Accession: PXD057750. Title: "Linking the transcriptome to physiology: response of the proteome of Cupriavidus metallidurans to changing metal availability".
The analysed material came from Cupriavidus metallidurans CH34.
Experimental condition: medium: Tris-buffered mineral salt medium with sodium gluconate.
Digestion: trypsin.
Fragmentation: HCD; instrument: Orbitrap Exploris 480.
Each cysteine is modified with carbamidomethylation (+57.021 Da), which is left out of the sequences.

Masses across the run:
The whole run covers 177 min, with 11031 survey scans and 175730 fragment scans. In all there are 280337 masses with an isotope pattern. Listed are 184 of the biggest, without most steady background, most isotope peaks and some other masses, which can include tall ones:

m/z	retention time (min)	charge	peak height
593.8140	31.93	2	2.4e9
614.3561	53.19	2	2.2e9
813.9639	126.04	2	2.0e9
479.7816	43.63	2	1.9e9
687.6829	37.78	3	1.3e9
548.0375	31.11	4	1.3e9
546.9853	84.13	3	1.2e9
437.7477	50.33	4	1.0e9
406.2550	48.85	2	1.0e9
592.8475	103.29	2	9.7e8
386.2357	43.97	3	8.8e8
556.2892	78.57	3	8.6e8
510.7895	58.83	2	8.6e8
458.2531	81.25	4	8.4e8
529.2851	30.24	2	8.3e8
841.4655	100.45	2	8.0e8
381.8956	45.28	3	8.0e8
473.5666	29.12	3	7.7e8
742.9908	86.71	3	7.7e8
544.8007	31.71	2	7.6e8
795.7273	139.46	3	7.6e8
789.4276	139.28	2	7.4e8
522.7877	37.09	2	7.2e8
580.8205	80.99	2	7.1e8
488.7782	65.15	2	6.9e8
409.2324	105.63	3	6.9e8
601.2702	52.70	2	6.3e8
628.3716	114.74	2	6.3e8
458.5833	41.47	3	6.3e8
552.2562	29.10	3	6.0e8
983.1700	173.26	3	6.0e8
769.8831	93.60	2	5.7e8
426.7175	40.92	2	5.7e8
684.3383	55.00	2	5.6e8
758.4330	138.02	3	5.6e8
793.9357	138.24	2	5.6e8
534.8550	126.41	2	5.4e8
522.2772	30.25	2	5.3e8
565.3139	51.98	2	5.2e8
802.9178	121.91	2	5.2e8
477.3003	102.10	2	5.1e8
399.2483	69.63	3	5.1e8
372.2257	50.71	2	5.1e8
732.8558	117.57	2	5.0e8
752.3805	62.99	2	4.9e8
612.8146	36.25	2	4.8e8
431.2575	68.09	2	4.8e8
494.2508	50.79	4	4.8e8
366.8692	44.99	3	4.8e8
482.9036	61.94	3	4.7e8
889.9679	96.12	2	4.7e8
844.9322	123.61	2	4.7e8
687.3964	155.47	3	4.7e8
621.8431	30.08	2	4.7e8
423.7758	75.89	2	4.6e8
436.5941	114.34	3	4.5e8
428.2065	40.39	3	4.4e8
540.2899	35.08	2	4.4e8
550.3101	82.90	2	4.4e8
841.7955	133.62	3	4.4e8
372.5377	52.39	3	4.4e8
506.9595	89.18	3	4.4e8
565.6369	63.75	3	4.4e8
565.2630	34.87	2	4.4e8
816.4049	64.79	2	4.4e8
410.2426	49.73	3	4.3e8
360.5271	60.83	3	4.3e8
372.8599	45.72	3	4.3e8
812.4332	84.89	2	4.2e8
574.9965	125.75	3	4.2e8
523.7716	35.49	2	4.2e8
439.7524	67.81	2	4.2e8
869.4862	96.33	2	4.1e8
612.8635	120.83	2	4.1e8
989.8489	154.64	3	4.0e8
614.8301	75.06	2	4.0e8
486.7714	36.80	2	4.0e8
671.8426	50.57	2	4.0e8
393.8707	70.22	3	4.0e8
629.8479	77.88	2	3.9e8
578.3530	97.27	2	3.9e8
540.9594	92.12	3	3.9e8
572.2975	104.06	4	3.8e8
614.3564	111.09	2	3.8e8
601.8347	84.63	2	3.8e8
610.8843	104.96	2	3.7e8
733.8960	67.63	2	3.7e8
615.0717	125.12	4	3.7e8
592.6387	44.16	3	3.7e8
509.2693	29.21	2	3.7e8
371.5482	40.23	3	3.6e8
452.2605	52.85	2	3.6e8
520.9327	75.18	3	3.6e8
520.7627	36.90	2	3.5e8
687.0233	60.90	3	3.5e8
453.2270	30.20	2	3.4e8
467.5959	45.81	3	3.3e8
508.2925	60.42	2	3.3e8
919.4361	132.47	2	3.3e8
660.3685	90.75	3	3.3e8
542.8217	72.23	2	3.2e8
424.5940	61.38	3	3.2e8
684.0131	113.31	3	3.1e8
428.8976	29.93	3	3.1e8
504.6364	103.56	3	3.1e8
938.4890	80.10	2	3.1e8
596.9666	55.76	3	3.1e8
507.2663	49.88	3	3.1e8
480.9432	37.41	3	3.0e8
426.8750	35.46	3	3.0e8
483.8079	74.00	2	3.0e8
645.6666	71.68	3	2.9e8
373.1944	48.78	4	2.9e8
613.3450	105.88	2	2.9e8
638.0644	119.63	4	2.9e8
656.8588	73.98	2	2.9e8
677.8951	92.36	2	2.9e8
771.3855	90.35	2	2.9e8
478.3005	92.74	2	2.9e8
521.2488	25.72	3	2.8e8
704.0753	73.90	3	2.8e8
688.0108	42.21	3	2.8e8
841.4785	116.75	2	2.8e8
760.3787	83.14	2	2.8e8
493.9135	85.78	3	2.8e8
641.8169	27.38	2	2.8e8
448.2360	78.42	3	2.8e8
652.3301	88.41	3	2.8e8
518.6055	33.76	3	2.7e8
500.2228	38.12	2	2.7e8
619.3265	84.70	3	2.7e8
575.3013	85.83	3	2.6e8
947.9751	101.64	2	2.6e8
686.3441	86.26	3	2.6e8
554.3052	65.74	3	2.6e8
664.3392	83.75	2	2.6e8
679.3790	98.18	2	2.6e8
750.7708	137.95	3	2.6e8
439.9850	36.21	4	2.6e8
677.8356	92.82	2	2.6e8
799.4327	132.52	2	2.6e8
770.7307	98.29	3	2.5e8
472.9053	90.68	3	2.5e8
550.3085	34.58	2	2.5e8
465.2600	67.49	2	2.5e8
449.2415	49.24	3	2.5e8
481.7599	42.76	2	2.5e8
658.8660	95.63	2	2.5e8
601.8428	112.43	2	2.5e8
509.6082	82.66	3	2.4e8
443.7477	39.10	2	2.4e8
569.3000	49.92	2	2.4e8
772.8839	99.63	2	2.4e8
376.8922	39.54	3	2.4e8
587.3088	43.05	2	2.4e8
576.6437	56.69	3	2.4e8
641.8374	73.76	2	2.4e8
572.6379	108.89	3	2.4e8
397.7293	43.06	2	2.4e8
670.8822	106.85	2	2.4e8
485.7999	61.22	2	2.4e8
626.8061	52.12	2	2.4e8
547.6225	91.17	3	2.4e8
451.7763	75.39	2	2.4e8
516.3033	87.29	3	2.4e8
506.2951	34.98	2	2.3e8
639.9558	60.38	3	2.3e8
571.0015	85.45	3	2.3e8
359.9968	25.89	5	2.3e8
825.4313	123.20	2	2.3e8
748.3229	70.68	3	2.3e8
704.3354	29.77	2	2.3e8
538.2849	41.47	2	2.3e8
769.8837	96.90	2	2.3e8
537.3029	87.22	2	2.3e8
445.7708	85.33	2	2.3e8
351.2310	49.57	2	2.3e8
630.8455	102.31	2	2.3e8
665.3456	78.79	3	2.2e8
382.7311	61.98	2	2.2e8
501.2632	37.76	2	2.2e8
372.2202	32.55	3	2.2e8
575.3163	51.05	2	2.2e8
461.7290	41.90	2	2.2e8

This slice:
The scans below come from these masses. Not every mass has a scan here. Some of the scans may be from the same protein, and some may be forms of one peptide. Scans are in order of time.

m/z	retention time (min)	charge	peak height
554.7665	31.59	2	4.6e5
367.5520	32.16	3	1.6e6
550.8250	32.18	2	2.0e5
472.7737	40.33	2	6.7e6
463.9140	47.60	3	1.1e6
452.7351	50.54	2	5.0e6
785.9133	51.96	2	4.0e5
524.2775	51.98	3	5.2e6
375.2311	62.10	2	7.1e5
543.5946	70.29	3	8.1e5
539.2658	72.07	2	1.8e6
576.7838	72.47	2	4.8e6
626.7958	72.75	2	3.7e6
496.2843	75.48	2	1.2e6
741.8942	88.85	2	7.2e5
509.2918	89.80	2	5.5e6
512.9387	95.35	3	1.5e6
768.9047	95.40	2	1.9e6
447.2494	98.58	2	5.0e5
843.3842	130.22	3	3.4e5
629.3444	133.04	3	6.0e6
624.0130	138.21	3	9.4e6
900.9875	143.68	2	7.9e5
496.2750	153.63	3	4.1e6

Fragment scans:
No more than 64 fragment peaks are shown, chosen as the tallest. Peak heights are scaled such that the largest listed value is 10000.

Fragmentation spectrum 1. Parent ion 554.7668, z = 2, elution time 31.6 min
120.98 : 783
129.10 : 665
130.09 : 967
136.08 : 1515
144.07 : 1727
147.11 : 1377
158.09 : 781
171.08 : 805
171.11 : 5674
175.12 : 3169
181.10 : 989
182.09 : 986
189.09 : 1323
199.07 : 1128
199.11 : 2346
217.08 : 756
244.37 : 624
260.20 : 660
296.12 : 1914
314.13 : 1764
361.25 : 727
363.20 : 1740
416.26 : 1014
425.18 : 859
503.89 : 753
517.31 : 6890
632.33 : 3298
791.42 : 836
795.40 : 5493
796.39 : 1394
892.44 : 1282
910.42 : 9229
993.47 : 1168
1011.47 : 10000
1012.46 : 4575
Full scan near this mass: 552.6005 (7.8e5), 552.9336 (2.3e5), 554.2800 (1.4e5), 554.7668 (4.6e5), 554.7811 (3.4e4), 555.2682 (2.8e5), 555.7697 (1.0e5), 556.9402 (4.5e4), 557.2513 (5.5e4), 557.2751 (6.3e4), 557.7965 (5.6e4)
Assignment: PTDYDTGLAR [99%]
From: AMP-dependent synthetase and ligase putative o-succinylbenzoate-CoA ligase (Rmet_5768, Q1LB49)
Annotated peaks: immonium Y = 136.08, y1-NH3 = 158.09, a2 = 171.11, y1 = 175.12, b2-H2O = 181.10, internal TD-CO = 189.09, internal TD-H2O = 199.07, b2 = 199.11, internal TD = 217.08, b3-H2O = 296.12, b3 = 314.13, y4 = 416.26, y5 = 517.31, y6 = 632.33, y7 = 795.40, y8 = 910.42, y9-H2O = 993.47, y9 = 1011.47

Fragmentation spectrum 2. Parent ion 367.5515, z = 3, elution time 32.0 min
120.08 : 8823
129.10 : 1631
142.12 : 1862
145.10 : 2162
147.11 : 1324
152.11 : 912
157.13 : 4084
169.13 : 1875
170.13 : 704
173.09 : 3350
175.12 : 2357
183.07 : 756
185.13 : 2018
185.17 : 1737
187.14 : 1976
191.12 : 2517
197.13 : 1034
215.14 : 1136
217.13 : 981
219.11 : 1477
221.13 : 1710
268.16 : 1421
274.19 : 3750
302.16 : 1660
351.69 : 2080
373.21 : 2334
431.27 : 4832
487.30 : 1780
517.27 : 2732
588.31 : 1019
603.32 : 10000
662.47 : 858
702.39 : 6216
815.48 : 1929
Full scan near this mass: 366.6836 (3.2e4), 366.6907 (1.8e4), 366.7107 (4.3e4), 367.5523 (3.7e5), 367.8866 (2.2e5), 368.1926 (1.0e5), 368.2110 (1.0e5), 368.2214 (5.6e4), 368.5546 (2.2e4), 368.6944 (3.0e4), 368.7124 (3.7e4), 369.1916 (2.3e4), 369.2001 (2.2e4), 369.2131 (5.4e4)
Assignment: LTALVGDAGKR [99%]
From: Argininosuccinate lyase (argH, Q1LJQ2)
Annotated peaks: internal TA-CO = 145.10, internal AL-CO = 157.13, internal TA = 173.09, y1 = 175.12, internal AL = 185.13, a2 = 187.14, b2-H2O = 197.13, b2 = 215.14, b3-H2O = 268.16, y6^2 = 302.16, y7^2 = 351.69, y4 = 431.27, y6 = 603.32, y7 = 702.39, y8 = 815.48

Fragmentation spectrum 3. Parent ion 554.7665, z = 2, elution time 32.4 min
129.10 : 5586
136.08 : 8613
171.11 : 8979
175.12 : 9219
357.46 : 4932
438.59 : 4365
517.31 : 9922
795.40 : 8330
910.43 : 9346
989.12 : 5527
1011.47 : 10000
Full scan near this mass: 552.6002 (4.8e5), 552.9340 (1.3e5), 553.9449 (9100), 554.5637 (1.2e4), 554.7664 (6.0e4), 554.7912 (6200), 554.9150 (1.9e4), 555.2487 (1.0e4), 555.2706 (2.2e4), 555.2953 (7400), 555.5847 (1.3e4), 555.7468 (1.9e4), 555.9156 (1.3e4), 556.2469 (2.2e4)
The same precursor as scan 1. The peaks in common include scan 1's y1, y5, y7, y8 and y9.
Assignment: PTDYDTGLAR [99%]
From: AMP-dependent synthetase and ligase putative o-succinylbenzoate-CoA ligase (Rmet_5768, Q1LB49)
Annotated peaks: immonium Y = 136.08, a2 = 171.11, y1 = 175.12, y5 = 517.31, y7 = 795.40, y8 = 910.43, y9 = 1011.47

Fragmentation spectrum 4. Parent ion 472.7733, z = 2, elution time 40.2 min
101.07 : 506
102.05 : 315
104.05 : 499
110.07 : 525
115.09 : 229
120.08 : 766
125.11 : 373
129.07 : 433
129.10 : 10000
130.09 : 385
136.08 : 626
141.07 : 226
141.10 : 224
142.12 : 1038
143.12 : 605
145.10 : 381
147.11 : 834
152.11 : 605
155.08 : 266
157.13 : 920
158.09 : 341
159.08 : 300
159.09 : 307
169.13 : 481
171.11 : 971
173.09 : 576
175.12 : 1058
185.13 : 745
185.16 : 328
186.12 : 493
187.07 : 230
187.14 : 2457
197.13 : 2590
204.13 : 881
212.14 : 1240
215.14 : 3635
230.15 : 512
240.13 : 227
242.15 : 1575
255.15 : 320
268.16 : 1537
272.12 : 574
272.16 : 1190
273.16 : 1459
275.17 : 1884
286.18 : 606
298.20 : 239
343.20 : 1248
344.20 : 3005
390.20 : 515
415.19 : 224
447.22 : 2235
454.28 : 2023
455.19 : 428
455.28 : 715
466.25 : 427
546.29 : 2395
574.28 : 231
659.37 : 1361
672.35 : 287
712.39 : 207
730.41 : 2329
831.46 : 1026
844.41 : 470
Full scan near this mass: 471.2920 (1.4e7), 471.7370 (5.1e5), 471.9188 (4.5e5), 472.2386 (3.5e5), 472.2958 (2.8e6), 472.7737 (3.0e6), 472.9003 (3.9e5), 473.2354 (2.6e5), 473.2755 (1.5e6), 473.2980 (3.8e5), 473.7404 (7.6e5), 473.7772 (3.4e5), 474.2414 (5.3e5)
Compared with scan 2, this peptide measures about 156.10 Da lighter. Recurring here: scan 2's b2. Shifted by that mass: that scan's y4 to 275.17 (y3 here), y6 to 447.22 (y5 here), y7 to 546.29 (y6 here), y8 to 659.37 (y7 here).
Assignment: LTALVGDAGK [99%]
From: Argininosuccinate lyase (argH, Q1LJQ2)
Annotated peaks: y1-H2O = 129.10, y1-NH3 = 130.09, y1 = 147.11, y2-H2O = 186.12, a2 = 187.14, b2-H2O = 197.13, y2 = 204.13, b2 = 215.14, b3-H2O = 268.16, internal VGD = 272.12, y3 = 275.17, b3 = 286.18, y4 = 390.20, y5 = 447.22, y6 = 546.29, y7 = 659.37, y8-H2O = 712.39, y8 = 730.41, y9 = 831.46

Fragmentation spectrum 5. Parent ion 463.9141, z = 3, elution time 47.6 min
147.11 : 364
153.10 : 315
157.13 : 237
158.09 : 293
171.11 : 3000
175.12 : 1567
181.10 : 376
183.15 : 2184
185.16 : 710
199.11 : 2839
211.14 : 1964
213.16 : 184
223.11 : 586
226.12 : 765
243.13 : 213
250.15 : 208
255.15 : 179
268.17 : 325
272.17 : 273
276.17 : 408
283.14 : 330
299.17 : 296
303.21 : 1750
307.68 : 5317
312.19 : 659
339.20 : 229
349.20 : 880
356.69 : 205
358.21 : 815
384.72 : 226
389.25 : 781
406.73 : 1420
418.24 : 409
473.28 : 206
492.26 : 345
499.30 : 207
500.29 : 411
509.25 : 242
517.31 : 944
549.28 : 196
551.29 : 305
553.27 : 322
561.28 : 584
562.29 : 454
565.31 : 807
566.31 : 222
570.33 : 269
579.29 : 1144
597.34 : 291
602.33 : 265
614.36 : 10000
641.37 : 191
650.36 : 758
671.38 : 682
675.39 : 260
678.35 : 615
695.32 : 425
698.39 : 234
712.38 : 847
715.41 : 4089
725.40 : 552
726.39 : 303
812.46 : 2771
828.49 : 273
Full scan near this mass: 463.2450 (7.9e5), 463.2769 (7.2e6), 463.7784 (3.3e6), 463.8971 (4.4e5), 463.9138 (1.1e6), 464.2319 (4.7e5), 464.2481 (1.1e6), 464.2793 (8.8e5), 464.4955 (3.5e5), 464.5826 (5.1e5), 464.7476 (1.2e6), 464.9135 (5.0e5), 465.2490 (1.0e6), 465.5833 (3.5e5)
Assignment: RYTASVFFDKR [90%]
From: Argininosuccinate lyase (argH, Q1LJQ2)
Annotated peaks: y1-NH3 = 158.09, y1 = 175.12, y2 = 303.21, y5^2 = 356.69, y3 = 418.24, b4 = 492.26, b5-H2O = 561.28, y4 = 565.31, b5 = 579.29, a6 = 650.36, b6 = 678.35, y5 = 712.38
Probably co-isolated: LPTPQITR (2+), giving b2 = 211.14, y2 = 276.17, b3 = 312.19, y3 = 389.25, y4 = 517.31, y5 = 614.36, y6 = 715.41, y7 = 812.46

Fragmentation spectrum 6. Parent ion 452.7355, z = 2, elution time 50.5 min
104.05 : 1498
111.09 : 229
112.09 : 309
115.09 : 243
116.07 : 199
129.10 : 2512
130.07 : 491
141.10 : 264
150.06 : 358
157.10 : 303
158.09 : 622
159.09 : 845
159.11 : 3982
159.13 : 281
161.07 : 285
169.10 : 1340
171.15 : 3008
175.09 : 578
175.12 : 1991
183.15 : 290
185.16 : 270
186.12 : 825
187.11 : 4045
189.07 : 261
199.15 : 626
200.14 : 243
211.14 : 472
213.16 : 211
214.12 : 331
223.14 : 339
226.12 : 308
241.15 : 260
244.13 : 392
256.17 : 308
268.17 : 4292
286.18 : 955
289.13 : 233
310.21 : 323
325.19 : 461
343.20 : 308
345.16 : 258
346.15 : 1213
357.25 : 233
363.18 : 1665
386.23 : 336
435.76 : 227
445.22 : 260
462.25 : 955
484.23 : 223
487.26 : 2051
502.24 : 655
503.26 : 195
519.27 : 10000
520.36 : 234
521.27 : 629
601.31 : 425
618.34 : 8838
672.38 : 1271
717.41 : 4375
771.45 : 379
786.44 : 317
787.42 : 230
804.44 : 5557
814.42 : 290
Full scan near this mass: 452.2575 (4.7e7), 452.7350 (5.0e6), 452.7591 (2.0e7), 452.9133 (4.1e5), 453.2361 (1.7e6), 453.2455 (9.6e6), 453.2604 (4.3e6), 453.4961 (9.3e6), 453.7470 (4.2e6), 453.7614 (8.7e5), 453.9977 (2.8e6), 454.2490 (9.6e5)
Assignment: no peptide assigned

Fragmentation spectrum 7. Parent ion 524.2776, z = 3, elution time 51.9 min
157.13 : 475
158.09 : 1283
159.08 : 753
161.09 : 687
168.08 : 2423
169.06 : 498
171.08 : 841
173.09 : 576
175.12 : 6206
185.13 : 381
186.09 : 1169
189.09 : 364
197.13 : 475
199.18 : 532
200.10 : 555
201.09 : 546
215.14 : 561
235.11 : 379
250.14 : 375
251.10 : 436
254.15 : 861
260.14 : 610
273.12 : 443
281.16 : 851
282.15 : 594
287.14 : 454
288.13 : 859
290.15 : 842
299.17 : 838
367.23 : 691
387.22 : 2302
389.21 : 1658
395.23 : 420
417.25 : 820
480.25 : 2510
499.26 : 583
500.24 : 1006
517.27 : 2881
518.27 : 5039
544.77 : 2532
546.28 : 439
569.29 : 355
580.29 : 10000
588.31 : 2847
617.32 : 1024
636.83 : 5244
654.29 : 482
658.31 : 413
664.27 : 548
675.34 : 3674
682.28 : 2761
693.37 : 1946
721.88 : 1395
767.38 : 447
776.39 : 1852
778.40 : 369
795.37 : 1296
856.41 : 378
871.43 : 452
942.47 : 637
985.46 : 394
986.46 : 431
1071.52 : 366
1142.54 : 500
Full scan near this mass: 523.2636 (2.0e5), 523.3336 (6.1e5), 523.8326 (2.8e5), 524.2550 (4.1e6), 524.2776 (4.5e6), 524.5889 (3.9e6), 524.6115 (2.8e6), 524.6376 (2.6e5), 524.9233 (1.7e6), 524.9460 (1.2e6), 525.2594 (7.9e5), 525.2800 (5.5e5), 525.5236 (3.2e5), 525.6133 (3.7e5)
Assignment: QGIIAEADRAEIER [99%]
From: Argininosuccinate lyase (argH, Q1LJQ2)
Annotated peaks: internal IA-CO = 157.13, a2 = 158.09, b2-H2O = 168.08, b2-NH3 = 169.06, internal AE-CO = 173.09, y1 = 175.12, internal IA = 185.13, b2 = 186.09, internal AE = 201.09, b3-H2O = 281.16, b3-NH3 = 282.15, y2-NH3 = 287.14, b3 = 299.17, y6^2 = 387.22, b4-NH3 = 395.23, y3 = 417.25, y8^2 = 480.25, p-H2O^3 = 518.27, y9^2 = 544.77, y4 = 546.28, b11-NH3^2 = 569.29, y10^2 = 580.29, y5 = 617.32, y11^2 = 636.83, y12^2 = 693.37, y13^2 = 721.88, y7-NH3 = 871.43, y8-NH3 = 942.47, y9-NH3 = 1071.52, y10-NH3 = 1142.54

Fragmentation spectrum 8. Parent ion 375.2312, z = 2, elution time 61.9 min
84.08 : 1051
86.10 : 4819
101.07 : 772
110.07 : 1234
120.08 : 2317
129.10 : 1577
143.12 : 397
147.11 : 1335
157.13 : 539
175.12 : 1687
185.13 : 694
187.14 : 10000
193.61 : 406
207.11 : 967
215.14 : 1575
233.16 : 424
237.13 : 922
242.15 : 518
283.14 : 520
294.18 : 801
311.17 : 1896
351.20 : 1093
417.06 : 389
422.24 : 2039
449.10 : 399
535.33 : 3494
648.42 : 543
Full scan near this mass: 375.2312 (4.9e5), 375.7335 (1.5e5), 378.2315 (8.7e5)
Assignment: TLLAGFK [99%]
From: AMP-dependent synthetase and ligase putative o-succinylbenzoate-CoA ligase (Rmet_5768, Q1LB49)
Annotated peaks: immonium K-NH3 = 84.08, immonium L/I = 86.10, immonium F = 120.08, y1-H2O = 129.10, y1 = 147.11, internal LA-CO = 157.13, internal LA = 185.13, a2 = 187.14, b2 = 215.14, internal LAG = 242.15, y2 = 294.18, y3 = 351.20, y4 = 422.24, y5 = 535.33

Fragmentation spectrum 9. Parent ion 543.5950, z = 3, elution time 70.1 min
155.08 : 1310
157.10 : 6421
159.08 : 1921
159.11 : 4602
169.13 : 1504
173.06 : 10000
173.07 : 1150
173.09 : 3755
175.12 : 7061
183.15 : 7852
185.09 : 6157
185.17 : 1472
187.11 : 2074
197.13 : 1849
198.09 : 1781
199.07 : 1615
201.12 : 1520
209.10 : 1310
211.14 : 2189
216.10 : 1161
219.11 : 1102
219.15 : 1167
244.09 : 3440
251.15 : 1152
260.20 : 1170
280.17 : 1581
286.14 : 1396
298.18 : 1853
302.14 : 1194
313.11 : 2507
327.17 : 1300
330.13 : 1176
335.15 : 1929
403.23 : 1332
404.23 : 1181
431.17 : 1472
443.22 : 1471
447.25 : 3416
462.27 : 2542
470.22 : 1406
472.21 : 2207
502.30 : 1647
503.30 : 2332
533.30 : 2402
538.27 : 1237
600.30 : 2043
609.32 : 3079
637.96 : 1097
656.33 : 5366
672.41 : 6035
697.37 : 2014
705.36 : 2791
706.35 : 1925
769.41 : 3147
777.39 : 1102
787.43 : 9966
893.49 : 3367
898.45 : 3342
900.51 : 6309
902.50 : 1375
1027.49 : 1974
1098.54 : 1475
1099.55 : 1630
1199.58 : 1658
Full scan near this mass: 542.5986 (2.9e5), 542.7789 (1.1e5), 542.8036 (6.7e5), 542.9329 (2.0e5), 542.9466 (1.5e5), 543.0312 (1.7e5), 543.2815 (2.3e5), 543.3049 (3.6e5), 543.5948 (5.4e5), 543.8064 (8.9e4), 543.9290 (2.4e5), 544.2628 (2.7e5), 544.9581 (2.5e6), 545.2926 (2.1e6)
Assignment: DGASVTAEELIAHCR [99%]
From: AMP-dependent synthetase and ligase putative o-succinylbenzoate-CoA ligase (Rmet_5768, Q1LB49)
Annotated peaks: b2 = 173.06, y1 = 175.12, a3 = 216.10, b3 = 244.09, internal TAE = 302.14, b4-H2O = 313.11, internal AEE = 330.13, y2 = 335.15, internal TAEE = 431.17, internal AEEL = 443.22, y3 = 472.21, y10^2 = 600.30, y5 = 656.33, y6 = 769.41, y7 = 898.45, y8 = 1027.49, y9 = 1098.54, y10 = 1199.58

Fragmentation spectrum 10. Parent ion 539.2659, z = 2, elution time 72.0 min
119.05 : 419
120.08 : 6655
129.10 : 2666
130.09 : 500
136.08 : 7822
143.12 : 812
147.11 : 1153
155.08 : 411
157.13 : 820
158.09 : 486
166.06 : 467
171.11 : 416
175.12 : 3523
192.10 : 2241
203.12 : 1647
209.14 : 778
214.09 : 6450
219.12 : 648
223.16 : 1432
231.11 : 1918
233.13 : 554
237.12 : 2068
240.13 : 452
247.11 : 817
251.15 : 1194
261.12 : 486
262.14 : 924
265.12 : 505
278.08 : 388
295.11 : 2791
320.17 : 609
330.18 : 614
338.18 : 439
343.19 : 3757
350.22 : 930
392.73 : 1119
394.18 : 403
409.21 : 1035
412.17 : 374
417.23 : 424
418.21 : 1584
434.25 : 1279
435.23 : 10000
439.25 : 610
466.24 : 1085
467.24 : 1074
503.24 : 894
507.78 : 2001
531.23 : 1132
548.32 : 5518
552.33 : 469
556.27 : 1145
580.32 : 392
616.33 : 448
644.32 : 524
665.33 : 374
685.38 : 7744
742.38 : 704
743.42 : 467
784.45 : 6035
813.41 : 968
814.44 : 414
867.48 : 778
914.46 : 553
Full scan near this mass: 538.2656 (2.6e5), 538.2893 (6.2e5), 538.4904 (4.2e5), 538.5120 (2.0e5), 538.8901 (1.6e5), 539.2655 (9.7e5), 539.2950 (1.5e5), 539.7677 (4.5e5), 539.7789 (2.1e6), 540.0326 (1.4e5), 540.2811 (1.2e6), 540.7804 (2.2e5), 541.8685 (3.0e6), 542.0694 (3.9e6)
Assignment: YTASVFFDK [99%]
From: Argininosuccinate lyase (argH, Q1LJQ2)
Annotated peaks: immonium F = 120.08, y1-H2O = 129.10, y1-NH3 = 130.09, immonium Y = 136.08, y1 = 147.11, a2 = 237.12, b2-H2O = 247.11, y2 = 262.14, b2 = 265.12, y3 = 409.21, y4 = 556.27, y6 = 742.38, y7 = 813.41, y8 = 914.46

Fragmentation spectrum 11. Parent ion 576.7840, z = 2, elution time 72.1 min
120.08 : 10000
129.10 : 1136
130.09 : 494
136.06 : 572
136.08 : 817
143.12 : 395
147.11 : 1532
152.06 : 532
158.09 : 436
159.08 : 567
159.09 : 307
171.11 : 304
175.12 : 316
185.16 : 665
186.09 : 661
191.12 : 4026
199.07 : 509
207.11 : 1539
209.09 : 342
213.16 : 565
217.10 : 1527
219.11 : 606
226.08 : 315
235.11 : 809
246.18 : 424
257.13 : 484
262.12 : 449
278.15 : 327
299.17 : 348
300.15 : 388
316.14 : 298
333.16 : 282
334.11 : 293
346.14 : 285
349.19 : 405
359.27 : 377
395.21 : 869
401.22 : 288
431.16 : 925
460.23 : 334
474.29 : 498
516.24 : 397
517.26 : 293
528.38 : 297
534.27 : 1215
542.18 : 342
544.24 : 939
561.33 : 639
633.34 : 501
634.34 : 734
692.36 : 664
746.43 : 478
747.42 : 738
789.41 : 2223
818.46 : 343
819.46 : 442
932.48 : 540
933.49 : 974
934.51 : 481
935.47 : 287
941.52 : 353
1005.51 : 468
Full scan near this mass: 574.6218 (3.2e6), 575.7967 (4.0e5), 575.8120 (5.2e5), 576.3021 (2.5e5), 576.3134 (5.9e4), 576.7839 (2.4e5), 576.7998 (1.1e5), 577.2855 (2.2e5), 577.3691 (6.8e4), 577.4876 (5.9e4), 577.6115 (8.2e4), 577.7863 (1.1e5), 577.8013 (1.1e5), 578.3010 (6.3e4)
Assignment: FSEPMSDLVK [99%]
From: Argininosuccinate lyase (argH, Q1LJQ2)
Annotated peaks: immonium F = 120.08, y1-H2O = 129.10, y1-NH3 = 130.09, y1 = 147.11, internal LV-CO = 185.16, a2 = 207.11, internal LV = 213.16, b2-H2O = 217.10, b2 = 235.11, y2 = 246.18, internal MSD = 334.11, b3-H2O = 346.14, y3 = 359.27, y7^2 = 395.21, internal PMSD = 431.16, y4 = 474.29, internal PMSDL = 544.24, y5 = 561.33, y6 = 692.36, y7 = 789.41, y9 = 1005.51

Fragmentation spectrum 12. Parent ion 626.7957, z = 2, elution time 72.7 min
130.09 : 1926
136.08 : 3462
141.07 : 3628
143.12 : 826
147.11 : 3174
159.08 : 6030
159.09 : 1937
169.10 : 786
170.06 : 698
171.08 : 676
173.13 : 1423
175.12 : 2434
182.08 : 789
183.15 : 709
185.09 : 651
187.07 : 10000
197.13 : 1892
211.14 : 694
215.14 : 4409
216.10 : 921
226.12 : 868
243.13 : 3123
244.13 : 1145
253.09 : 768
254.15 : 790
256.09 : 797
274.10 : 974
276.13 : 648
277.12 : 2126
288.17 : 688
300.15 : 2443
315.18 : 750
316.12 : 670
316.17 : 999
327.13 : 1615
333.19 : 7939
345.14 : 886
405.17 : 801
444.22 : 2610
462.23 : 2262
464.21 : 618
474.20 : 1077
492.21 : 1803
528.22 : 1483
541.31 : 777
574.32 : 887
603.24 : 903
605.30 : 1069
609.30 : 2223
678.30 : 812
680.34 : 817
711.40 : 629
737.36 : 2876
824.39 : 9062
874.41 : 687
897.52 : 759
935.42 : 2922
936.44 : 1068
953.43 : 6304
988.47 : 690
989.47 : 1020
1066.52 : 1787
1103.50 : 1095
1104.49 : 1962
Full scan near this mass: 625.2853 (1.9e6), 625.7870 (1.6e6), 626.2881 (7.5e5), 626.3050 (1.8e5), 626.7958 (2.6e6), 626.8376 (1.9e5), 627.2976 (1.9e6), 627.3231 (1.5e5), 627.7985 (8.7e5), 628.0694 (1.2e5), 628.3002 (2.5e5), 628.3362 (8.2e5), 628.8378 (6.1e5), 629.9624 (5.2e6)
Assignment: GEIESGAFEWK [99%]
From: Argininosuccinate lyase (argH, Q1LJQ2)
Annotated peaks: y1-NH3 = 130.09, y1 = 147.11, a2 = 159.08, immonium W = 159.09, b2 = 187.07, internal EI-CO = 215.14, internal SGA = 216.10, internal EI = 243.13, internal ESG-H2O = 256.09, internal ESG = 274.10, internal GAF = 276.13, internal FE = 277.12, b3 = 300.15, y2-H2O = 315.18, y2-NH3 = 316.17, y2 = 333.19, internal ESGA = 345.14, internal GAFE = 405.17, y3-H2O = 444.22, y3 = 462.23, y4 = 609.30, y5 = 680.34, y6 = 737.36, y7 = 824.39, y8-H2O = 935.42, y8 = 953.43, y9 = 1066.52

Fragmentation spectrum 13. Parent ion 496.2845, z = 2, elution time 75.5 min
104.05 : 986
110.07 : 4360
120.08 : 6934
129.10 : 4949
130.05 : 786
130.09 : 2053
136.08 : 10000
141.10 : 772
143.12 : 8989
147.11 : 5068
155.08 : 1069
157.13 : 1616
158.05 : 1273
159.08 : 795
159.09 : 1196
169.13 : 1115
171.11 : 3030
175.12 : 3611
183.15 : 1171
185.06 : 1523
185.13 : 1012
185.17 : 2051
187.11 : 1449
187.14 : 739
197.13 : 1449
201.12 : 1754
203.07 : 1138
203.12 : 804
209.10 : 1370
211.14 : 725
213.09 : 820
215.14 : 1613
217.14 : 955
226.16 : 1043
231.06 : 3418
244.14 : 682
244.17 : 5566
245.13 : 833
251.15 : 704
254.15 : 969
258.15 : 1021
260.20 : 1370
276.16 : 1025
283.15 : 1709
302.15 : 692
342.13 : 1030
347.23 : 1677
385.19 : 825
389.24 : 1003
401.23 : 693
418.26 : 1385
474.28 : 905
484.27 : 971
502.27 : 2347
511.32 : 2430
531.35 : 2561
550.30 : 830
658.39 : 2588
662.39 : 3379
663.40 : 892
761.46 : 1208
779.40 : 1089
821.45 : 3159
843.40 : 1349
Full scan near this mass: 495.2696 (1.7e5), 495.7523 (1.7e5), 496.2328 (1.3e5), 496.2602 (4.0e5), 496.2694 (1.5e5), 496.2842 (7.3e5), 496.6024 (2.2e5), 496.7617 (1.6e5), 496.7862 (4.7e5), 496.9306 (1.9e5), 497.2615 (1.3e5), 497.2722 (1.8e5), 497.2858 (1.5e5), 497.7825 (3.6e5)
Assignment: AVYFGPLPK [98%]
From: AMP-dependent synthetase and ligase putative o-succinylbenzoate-CoA ligase (Rmet_5768, Q1LB49)
Annotated peaks: immonium F = 120.08, y1-H2O = 129.10, y1-NH3 = 130.09, immonium Y = 136.08, a2 = 143.12, y1 = 147.11, b2 = 171.11, y2-H2O = 226.16, y2 = 244.17, y5 = 511.32, y6 = 658.39, y7 = 821.45
Probably co-isolated: RPFTPEDLAAIEK (3+), giving y2 = 276.16, y3 = 389.24, b3 = 401.23, b4 = 502.27, b7 = 843.40

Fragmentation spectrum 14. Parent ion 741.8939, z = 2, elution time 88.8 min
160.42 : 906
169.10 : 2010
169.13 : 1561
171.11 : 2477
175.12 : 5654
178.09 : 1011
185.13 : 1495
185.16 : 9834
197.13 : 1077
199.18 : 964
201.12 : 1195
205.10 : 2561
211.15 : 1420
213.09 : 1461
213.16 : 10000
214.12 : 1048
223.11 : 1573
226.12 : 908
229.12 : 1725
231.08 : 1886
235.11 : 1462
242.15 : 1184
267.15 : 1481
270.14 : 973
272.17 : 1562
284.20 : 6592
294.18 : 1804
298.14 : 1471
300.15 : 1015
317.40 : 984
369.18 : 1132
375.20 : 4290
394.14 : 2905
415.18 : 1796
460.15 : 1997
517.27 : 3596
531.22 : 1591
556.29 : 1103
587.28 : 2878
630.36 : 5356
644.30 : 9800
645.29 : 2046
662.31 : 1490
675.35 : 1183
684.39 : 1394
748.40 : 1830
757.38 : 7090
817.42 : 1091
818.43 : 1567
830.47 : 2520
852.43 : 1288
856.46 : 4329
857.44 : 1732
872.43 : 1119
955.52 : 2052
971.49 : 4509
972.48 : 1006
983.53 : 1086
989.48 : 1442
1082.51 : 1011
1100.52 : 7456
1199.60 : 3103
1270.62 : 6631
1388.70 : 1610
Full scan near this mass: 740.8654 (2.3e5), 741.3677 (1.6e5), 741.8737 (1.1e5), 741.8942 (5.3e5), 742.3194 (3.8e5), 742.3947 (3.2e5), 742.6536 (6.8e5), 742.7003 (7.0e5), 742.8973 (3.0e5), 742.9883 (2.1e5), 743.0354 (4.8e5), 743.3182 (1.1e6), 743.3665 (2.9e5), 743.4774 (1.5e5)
Assignment: VIAVEDVLGPDAER [99%]
From: AMP-dependent synthetase and ligase putative o-succinylbenzoate-CoA ligase (Rmet_5768, Q1LB49)
Annotated peaks: internal AV = 171.11, y1 = 175.12, internal IA = 185.13, a2 = 185.16, internal VE-CO = 201.12, internal PD = 213.09, b2 = 213.16, internal VE = 229.12, b3 = 284.20, internal AVE = 300.15, y3 = 375.20, y5 = 587.28, y6 = 644.30, y7 = 757.38, y8 = 856.46, y9 = 971.49, y10-H2O = 1082.51, y10 = 1100.52, y11 = 1199.60, y12 = 1270.62

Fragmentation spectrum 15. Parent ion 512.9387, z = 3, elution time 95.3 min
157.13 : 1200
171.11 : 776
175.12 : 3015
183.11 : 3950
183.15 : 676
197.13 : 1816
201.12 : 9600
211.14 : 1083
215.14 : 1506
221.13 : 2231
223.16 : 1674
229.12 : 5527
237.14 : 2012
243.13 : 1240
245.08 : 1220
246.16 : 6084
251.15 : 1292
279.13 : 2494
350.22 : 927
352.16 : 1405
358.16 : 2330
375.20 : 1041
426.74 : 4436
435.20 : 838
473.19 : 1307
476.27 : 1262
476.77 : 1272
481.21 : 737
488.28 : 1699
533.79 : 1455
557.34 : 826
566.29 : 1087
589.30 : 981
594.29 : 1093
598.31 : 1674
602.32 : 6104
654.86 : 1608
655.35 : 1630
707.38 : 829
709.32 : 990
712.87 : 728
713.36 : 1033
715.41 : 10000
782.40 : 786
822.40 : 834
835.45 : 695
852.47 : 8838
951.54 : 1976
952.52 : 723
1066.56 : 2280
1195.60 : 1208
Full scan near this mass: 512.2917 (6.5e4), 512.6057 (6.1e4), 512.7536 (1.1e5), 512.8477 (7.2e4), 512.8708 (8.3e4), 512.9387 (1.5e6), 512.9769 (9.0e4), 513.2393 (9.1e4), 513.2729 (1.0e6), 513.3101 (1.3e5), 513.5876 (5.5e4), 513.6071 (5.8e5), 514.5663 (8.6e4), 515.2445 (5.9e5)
Assignment: LDLEDVHLNIEAR [99%]
From: Argininosuccinate lyase (argH, Q1LJQ2)
Annotated peaks: y1 = 175.12, a2 = 201.12, internal LE-CO = 215.14, internal HL-CO = 223.16, b2 = 229.12, internal VH = 237.14, internal LE = 243.13, internal ED = 245.08, y2 = 246.16, internal HL = 251.15, internal VHL = 350.22, internal DVH = 352.16, internal DLE = 358.16, y3 = 375.20, y7^2 = 426.74, internal DLED = 473.19, y8^2 = 476.27, y8^2 isotope = 476.77, internal EDVH = 481.21, y4 = 488.28, y9^2 = 533.79, y10-H2O^2 = 589.30, y10^2 = 598.31, y5 = 602.32, y11^2 = 654.86, y11^2 isotope = 655.35, y6 = 715.41, b7 = 822.40, y7 = 852.47, y8 = 951.54, y9 = 1066.56, y10 = 1195.60

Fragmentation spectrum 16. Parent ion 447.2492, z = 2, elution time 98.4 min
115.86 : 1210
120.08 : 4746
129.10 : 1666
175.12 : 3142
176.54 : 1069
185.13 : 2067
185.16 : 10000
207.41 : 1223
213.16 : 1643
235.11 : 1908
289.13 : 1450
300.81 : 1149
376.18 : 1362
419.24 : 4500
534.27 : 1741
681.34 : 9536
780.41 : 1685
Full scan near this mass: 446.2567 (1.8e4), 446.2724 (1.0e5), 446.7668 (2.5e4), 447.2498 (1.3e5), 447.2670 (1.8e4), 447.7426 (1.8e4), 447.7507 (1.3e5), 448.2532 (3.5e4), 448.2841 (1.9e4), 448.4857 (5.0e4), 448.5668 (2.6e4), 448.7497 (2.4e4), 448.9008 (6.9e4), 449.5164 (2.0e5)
Assignment: LVFDLMR [99%]
From: AMP-dependent synthetase and ligase putative o-succinylbenzoate-CoA ligase (Rmet_5768, Q1LB49)
Annotated peaks: immonium F = 120.08, y1 = 175.12, a2 = 185.16, b2 = 213.16, y2-NH3 = 289.13, internal FDL = 376.18, y3 = 419.24, y4 = 534.27, y5 = 681.34, y6 = 780.41

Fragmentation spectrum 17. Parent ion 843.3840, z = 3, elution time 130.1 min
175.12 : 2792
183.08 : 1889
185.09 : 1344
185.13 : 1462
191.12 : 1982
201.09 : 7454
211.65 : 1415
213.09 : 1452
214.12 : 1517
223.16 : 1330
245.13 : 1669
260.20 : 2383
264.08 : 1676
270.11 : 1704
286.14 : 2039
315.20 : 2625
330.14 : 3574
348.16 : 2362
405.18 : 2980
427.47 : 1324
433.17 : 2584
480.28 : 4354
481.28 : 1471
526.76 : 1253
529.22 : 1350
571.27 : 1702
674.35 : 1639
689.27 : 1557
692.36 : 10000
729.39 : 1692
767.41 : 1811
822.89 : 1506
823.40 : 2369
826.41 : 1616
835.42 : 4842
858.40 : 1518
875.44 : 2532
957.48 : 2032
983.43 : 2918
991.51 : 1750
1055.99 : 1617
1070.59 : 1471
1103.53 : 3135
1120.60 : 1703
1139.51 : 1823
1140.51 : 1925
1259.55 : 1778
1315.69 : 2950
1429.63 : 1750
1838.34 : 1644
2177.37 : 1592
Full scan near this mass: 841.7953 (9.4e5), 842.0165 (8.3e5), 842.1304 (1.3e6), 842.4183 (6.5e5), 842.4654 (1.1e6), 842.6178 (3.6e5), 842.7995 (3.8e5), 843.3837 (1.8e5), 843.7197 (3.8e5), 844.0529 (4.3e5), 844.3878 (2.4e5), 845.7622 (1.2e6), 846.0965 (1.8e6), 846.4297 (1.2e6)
Assignment: EAFAGGWFHTGDLGVCMPDGYIK [90%]
From: AMP-dependent synthetase and ligase putative o-succinylbenzoate-CoA ligase (Rmet_5768, Q1LB49)
Annotated peaks: b2-H2O = 183.08, b2 = 201.09, y2 = 260.20, internal PDG = 270.11, internal GDL = 286.14, b3-H2O = 330.14, b3 = 348.16, internal PDGY = 433.17, y4 = 480.28, y6-H2O = 674.35, y6 = 692.36, y15-H2O^2 = 822.89, y7 = 823.40, y8 = 983.43, y10 = 1139.51, y10 isotope = 1140.51

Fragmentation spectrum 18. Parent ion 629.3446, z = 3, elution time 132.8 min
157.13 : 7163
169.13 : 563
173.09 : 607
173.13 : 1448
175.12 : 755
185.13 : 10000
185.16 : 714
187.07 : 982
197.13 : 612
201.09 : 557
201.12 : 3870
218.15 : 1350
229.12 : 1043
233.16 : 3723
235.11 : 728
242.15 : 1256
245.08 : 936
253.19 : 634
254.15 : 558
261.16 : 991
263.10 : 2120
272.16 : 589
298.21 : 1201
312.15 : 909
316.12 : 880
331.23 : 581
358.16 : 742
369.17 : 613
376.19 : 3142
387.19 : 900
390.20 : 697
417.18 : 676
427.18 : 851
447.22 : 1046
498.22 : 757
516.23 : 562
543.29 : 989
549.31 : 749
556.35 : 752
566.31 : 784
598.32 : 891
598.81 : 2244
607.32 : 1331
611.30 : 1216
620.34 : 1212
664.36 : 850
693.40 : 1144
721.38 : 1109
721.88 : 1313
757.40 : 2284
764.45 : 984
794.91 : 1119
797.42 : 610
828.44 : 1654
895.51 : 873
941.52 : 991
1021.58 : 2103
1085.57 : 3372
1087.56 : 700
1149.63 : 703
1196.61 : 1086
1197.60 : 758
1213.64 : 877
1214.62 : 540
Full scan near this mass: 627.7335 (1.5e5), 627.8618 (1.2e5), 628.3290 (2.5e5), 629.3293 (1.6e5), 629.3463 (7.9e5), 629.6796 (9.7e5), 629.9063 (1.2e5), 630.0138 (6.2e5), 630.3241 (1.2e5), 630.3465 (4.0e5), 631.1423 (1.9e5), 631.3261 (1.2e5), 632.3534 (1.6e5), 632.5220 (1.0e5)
Assignment: LALFDIQGSLAHAAM(+15.99)LAK [99%]
From: Argininosuccinate lyase (argH, Q1LJQ2)
Annotated peaks: a2 = 157.13, b2 = 185.13, y2-NH3 = 201.12, y2 = 218.15, internal DI = 229.12, internal LF-CO = 233.16, internal FD-CO = 235.11, internal IQ = 242.15, internal SLA-H2O = 254.15, internal LF = 261.16, internal FD = 263.10, internal SLA = 272.16, b3 = 298.21, y3 = 331.23, internal LFD = 376.19, internal ALFD = 447.22, y11^2 = 543.29, y5 = 549.31, y6-CH4SO = 556.35, y12-H2O^2 = 598.32, y12-NH3^2 = 598.81, y12^2 = 607.32, y6 = 620.34, y7-CH4SO = 693.40, y14^2 = 721.38, y14^2 isotope = 721.88, y7 = 757.40, y8-CH4SO = 764.45, y15^2 = 794.91, y8 = 828.44, y9 = 941.52, y11-CH4SO = 1021.58, y11 = 1085.57, y12-NH3 = 1196.61, y12 = 1213.64

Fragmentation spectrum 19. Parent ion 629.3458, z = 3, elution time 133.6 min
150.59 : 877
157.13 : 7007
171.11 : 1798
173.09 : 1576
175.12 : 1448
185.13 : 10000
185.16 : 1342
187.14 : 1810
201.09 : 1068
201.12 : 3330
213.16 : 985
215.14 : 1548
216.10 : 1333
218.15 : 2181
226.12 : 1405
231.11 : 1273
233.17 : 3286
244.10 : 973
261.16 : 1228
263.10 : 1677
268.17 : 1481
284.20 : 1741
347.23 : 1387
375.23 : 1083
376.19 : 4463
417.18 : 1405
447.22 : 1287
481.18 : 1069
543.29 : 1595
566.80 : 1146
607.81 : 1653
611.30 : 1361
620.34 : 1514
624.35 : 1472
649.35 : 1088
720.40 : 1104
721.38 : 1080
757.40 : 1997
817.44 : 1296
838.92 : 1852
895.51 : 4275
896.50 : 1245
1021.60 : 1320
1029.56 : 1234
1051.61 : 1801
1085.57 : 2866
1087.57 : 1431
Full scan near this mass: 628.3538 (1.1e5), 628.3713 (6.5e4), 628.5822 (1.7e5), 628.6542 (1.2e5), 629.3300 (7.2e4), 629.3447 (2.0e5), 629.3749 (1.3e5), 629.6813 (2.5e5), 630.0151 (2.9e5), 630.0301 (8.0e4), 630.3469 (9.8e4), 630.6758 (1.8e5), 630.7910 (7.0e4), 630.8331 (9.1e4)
The same precursor as scan 18. The peaks in common include that scan's b2, y2, y6, y7, y11, y11^2 and y14^2.
Assignment: LALFDIQGSLAHAAM(+15.99)LAK [90%]
From: Argininosuccinate lyase (argH, Q1LJQ2)
Annotated peaks: a2 = 157.13, b2 = 185.13, y2-NH3 = 201.12, y2 = 218.15, internal LFD = 376.19, internal ALFD = 447.22, y11^2 = 543.29, y6 = 620.34, y14^2 = 721.38, y7 = 757.40, y11 = 1085.57

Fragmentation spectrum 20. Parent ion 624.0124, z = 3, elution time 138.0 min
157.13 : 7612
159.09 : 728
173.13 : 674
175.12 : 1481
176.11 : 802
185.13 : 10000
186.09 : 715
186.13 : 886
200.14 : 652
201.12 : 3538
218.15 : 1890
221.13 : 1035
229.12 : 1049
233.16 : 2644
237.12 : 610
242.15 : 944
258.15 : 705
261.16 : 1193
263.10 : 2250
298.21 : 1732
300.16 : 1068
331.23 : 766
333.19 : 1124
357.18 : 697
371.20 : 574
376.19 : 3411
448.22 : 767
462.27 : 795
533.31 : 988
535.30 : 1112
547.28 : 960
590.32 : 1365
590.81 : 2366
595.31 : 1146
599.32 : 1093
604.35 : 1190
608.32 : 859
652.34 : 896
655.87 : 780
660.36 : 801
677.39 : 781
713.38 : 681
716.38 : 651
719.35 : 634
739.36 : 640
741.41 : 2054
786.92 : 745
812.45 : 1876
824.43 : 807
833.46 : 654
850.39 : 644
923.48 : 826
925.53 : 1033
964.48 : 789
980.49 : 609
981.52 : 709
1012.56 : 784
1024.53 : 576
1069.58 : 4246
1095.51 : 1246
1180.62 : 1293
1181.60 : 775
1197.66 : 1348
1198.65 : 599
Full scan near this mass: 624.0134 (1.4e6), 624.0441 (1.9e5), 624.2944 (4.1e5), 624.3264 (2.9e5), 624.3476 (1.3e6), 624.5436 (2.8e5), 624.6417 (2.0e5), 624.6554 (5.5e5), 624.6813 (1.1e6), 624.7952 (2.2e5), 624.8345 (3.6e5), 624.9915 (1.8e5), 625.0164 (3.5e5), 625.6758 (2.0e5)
Relative to scan 18, the neutral mass is about 16.00 Da lighter. Recurring here: that scan's b2, b3, y2 and y3. Shifted by that mass: scan 18's y5 to 533.31, y6 to 604.35, y7 to 741.41, y8 to 812.45, y9 to 925.53.
Assignment: LALFDIQGSLAHAAMLAK [99%]
From: Argininosuccinate lyase (argH, Q1LJQ2)
Annotated peaks: a2 = 157.13, b2 = 185.13, internal QG = 186.09, y2-H2O = 200.14, y2-NH3 = 201.12, y2 = 218.15, internal DI = 229.12, internal LF-CO = 233.16, internal IQ = 242.15, internal GSL = 258.15, internal LF = 261.16, internal FD = 263.10, b3 = 298.21, y3 = 331.23, internal DIQ = 357.18, y7^2 = 371.20, internal LFD = 376.19, y4 = 462.27, y5 = 533.31, y11^2 = 535.30, y12-H2O^2 = 590.32, y12-NH3^2 = 590.81, y12^2 = 599.32, y6 = 604.35, y13^2 = 655.87, b13-H2O^2 = 660.36, y14^2 = 713.38, y7 = 741.41, y15^2 = 786.92, y8 = 812.45, y9 = 925.53, y10 = 1012.56, y11 = 1069.58, y12-NH3 = 1180.62, y12 = 1197.66

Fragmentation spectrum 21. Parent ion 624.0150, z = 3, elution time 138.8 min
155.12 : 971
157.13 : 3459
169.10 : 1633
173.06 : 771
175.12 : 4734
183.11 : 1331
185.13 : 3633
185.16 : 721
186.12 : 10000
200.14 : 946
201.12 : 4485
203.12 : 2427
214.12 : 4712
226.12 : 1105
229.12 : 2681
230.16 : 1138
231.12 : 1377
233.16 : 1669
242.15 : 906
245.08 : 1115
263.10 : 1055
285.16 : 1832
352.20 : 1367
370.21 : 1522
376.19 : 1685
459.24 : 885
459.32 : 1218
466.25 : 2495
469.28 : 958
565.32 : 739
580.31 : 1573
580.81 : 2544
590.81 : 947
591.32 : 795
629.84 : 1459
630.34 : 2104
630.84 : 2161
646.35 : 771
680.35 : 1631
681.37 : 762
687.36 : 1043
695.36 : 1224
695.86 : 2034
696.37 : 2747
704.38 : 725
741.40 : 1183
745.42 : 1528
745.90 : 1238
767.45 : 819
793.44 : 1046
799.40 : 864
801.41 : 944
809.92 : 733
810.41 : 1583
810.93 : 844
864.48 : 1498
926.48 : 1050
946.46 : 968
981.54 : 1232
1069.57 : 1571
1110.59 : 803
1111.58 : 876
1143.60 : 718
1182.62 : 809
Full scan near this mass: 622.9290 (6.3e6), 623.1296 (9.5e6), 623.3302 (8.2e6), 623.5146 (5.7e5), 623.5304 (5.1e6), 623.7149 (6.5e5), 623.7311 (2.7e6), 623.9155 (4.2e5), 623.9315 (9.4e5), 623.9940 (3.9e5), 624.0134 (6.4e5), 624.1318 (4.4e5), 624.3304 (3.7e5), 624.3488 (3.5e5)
Same precursor as scan 20. Shared peaks include that scan's b2, y7 and y11.
Assignment: LALFDIQGSLAHAAMLAK [60%]; else something else [40%]
From: Argininosuccinate lyase (argH, Q1LJQ2), if the peptide is right
Annotated peaks: a2 = 157.13, b2 = 185.13, y2-H2O = 200.14, y2-NH3 = 201.12, y12-NH3^2 = 590.81, b14-NH3^2 = 696.37, y14-H2O^2 = 704.38, y7 = 741.40, y11 = 1069.57

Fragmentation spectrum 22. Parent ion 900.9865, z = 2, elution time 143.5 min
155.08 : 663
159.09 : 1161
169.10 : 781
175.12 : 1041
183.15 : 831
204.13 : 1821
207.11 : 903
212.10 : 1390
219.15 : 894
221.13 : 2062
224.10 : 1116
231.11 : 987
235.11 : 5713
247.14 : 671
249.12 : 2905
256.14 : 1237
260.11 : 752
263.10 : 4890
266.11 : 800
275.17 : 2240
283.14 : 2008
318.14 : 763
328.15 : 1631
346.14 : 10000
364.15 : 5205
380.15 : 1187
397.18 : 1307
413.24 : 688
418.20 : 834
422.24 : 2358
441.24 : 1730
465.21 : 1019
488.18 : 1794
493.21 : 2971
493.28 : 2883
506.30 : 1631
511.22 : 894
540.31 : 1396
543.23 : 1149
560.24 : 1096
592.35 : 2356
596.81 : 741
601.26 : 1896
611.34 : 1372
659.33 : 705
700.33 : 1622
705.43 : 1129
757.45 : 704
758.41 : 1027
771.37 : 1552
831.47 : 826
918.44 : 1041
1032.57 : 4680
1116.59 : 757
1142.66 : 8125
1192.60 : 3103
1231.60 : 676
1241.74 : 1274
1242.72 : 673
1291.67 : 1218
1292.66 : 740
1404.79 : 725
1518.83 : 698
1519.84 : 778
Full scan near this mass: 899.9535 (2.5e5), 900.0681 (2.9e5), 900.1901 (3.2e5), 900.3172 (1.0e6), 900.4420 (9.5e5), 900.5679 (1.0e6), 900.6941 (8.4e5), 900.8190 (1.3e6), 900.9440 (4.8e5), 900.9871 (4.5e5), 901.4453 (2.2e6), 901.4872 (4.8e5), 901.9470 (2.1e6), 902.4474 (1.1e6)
Assignment: NPANYVPITPLDFIAR [99%]
From: AMP-dependent synthetase and ligase putative o-succinylbenzoate-CoA ligase (Rmet_5768, Q1LB49)
Annotated peaks: y1 = 175.12, b2 = 212.10, b3-NH3 = 266.11, b3 = 283.14, b4-NH3 = 380.15, b4 = 397.18, y4 = 506.30, b5-NH3 = 543.23, b5 = 560.24, y7 = 831.47, y10 = 1142.66, y11 = 1241.74, y12 = 1404.79, y13 = 1518.83, y13 isotope = 1519.84

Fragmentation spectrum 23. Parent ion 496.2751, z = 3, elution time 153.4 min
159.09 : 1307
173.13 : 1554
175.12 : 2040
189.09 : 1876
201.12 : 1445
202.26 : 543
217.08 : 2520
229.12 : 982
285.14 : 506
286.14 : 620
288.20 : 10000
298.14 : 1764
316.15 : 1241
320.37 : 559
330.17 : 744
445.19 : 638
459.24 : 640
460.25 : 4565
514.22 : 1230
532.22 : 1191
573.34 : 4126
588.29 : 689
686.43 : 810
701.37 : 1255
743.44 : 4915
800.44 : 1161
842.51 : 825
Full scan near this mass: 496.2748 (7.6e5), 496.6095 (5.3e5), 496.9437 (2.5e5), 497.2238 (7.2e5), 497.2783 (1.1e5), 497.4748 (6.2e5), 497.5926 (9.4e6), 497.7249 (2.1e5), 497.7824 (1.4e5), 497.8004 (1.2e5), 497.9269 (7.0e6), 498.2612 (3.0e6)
Assignment: SEIDSIVGLLGDLR [99%]
From: Argininosuccinate lyase (argH, Q1LJQ2)
Annotated peaks: internal SI-CO = 173.13, y1 = 175.12, a2 = 189.09, internal SI = 201.12, b2 = 217.08, internal ID = 229.12, internal LGD = 286.14, y2 = 288.20, internal IDS-H2O = 298.14, internal IDS = 316.15, b3 = 330.17, b4 = 445.19, y4 = 460.25, b5-H2O = 514.22, b5 = 532.22, y5 = 573.34, y6 = 686.43, y7 = 743.44, y8 = 842.51

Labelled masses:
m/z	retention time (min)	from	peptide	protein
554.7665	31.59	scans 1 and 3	PTDYDTGLAR	AMP-dependent synthetase and ligase putative o-succinylbenzoate-CoA ligase (Q1LB49)
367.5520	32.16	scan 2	LTALVGDAGKR	argH
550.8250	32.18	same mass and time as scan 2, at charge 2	LTALVGDAGKR	argH
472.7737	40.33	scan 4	LTALVGDAGK	argH
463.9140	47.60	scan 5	RYTASVFFDKR	argH
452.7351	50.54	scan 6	unlabelled	-
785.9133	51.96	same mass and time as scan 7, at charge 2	QGIIAEADRAEIER	argH
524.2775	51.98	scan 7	QGIIAEADRAEIER	argH
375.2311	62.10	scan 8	TLLAGFK	AMP-dependent synthetase and ligase putative o-succinylbenzoate-CoA ligase (Q1LB49)
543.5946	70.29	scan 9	DGASVTAEELIAHCR	AMP-dependent synthetase and ligase putative o-succinylbenzoate-CoA ligase (Q1LB49)
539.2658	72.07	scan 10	YTASVFFDK	argH
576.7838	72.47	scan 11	FSEPMSDLVK	argH
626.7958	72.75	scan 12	GEIESGAFEWK	argH
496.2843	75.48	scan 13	AVYFGPLPK	AMP-dependent synthetase and ligase putative o-succinylbenzoate-CoA ligase (Q1LB49)
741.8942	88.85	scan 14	VIAVEDVLGPDAER	AMP-dependent synthetase and ligase putative o-succinylbenzoate-CoA ligase (Q1LB49)
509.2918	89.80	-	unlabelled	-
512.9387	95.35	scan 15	LDLEDVHLNIEAR	argH
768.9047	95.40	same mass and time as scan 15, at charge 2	LDLEDVHLNIEAR	argH
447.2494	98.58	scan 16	LVFDLMR	AMP-dependent synthetase and ligase putative o-succinylbenzoate-CoA ligase (Q1LB49)
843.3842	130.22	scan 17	EAFAGGWFHTGDLGVCMPDGYIK	AMP-dependent synthetase and ligase putative o-succinylbenzoate-CoA ligase (Q1LB49)
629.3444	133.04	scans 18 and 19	LALFDIQGSLAHAAM(+15.99)LAK	argH
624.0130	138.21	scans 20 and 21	LALFDIQGSLAHAAMLAK	argH
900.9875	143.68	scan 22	NPANYVPITPLDFIAR	AMP-dependent synthetase and ligase putative o-succinylbenzoate-CoA ligase (Q1LB49)
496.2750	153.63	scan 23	SEIDSIVGLLGDLR	argH

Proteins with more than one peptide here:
- Scans 1, 3, 8, 9, 13, 14, 16, 17 and 22: 8 peptides of AMP-dependent synthetase and ligase putative o-succinylbenzoate-CoA ligase (Rmet_5768, Q1LB49). These scans cover residues 2-27, 142-155, 260-266, 410-432, 488-509 and 513-521 of its 544 residues.
- Scans 2, 4, 5, 7, 10, 11, 12, 15, 18, 19, 20 and 23: 10 peptides of Argininosuccinate lyase (argH, Q1LJQ2). These scans cover residues 16-68, 75-109 and 130-143 of its 469 residues. Scan 21 may belong here too.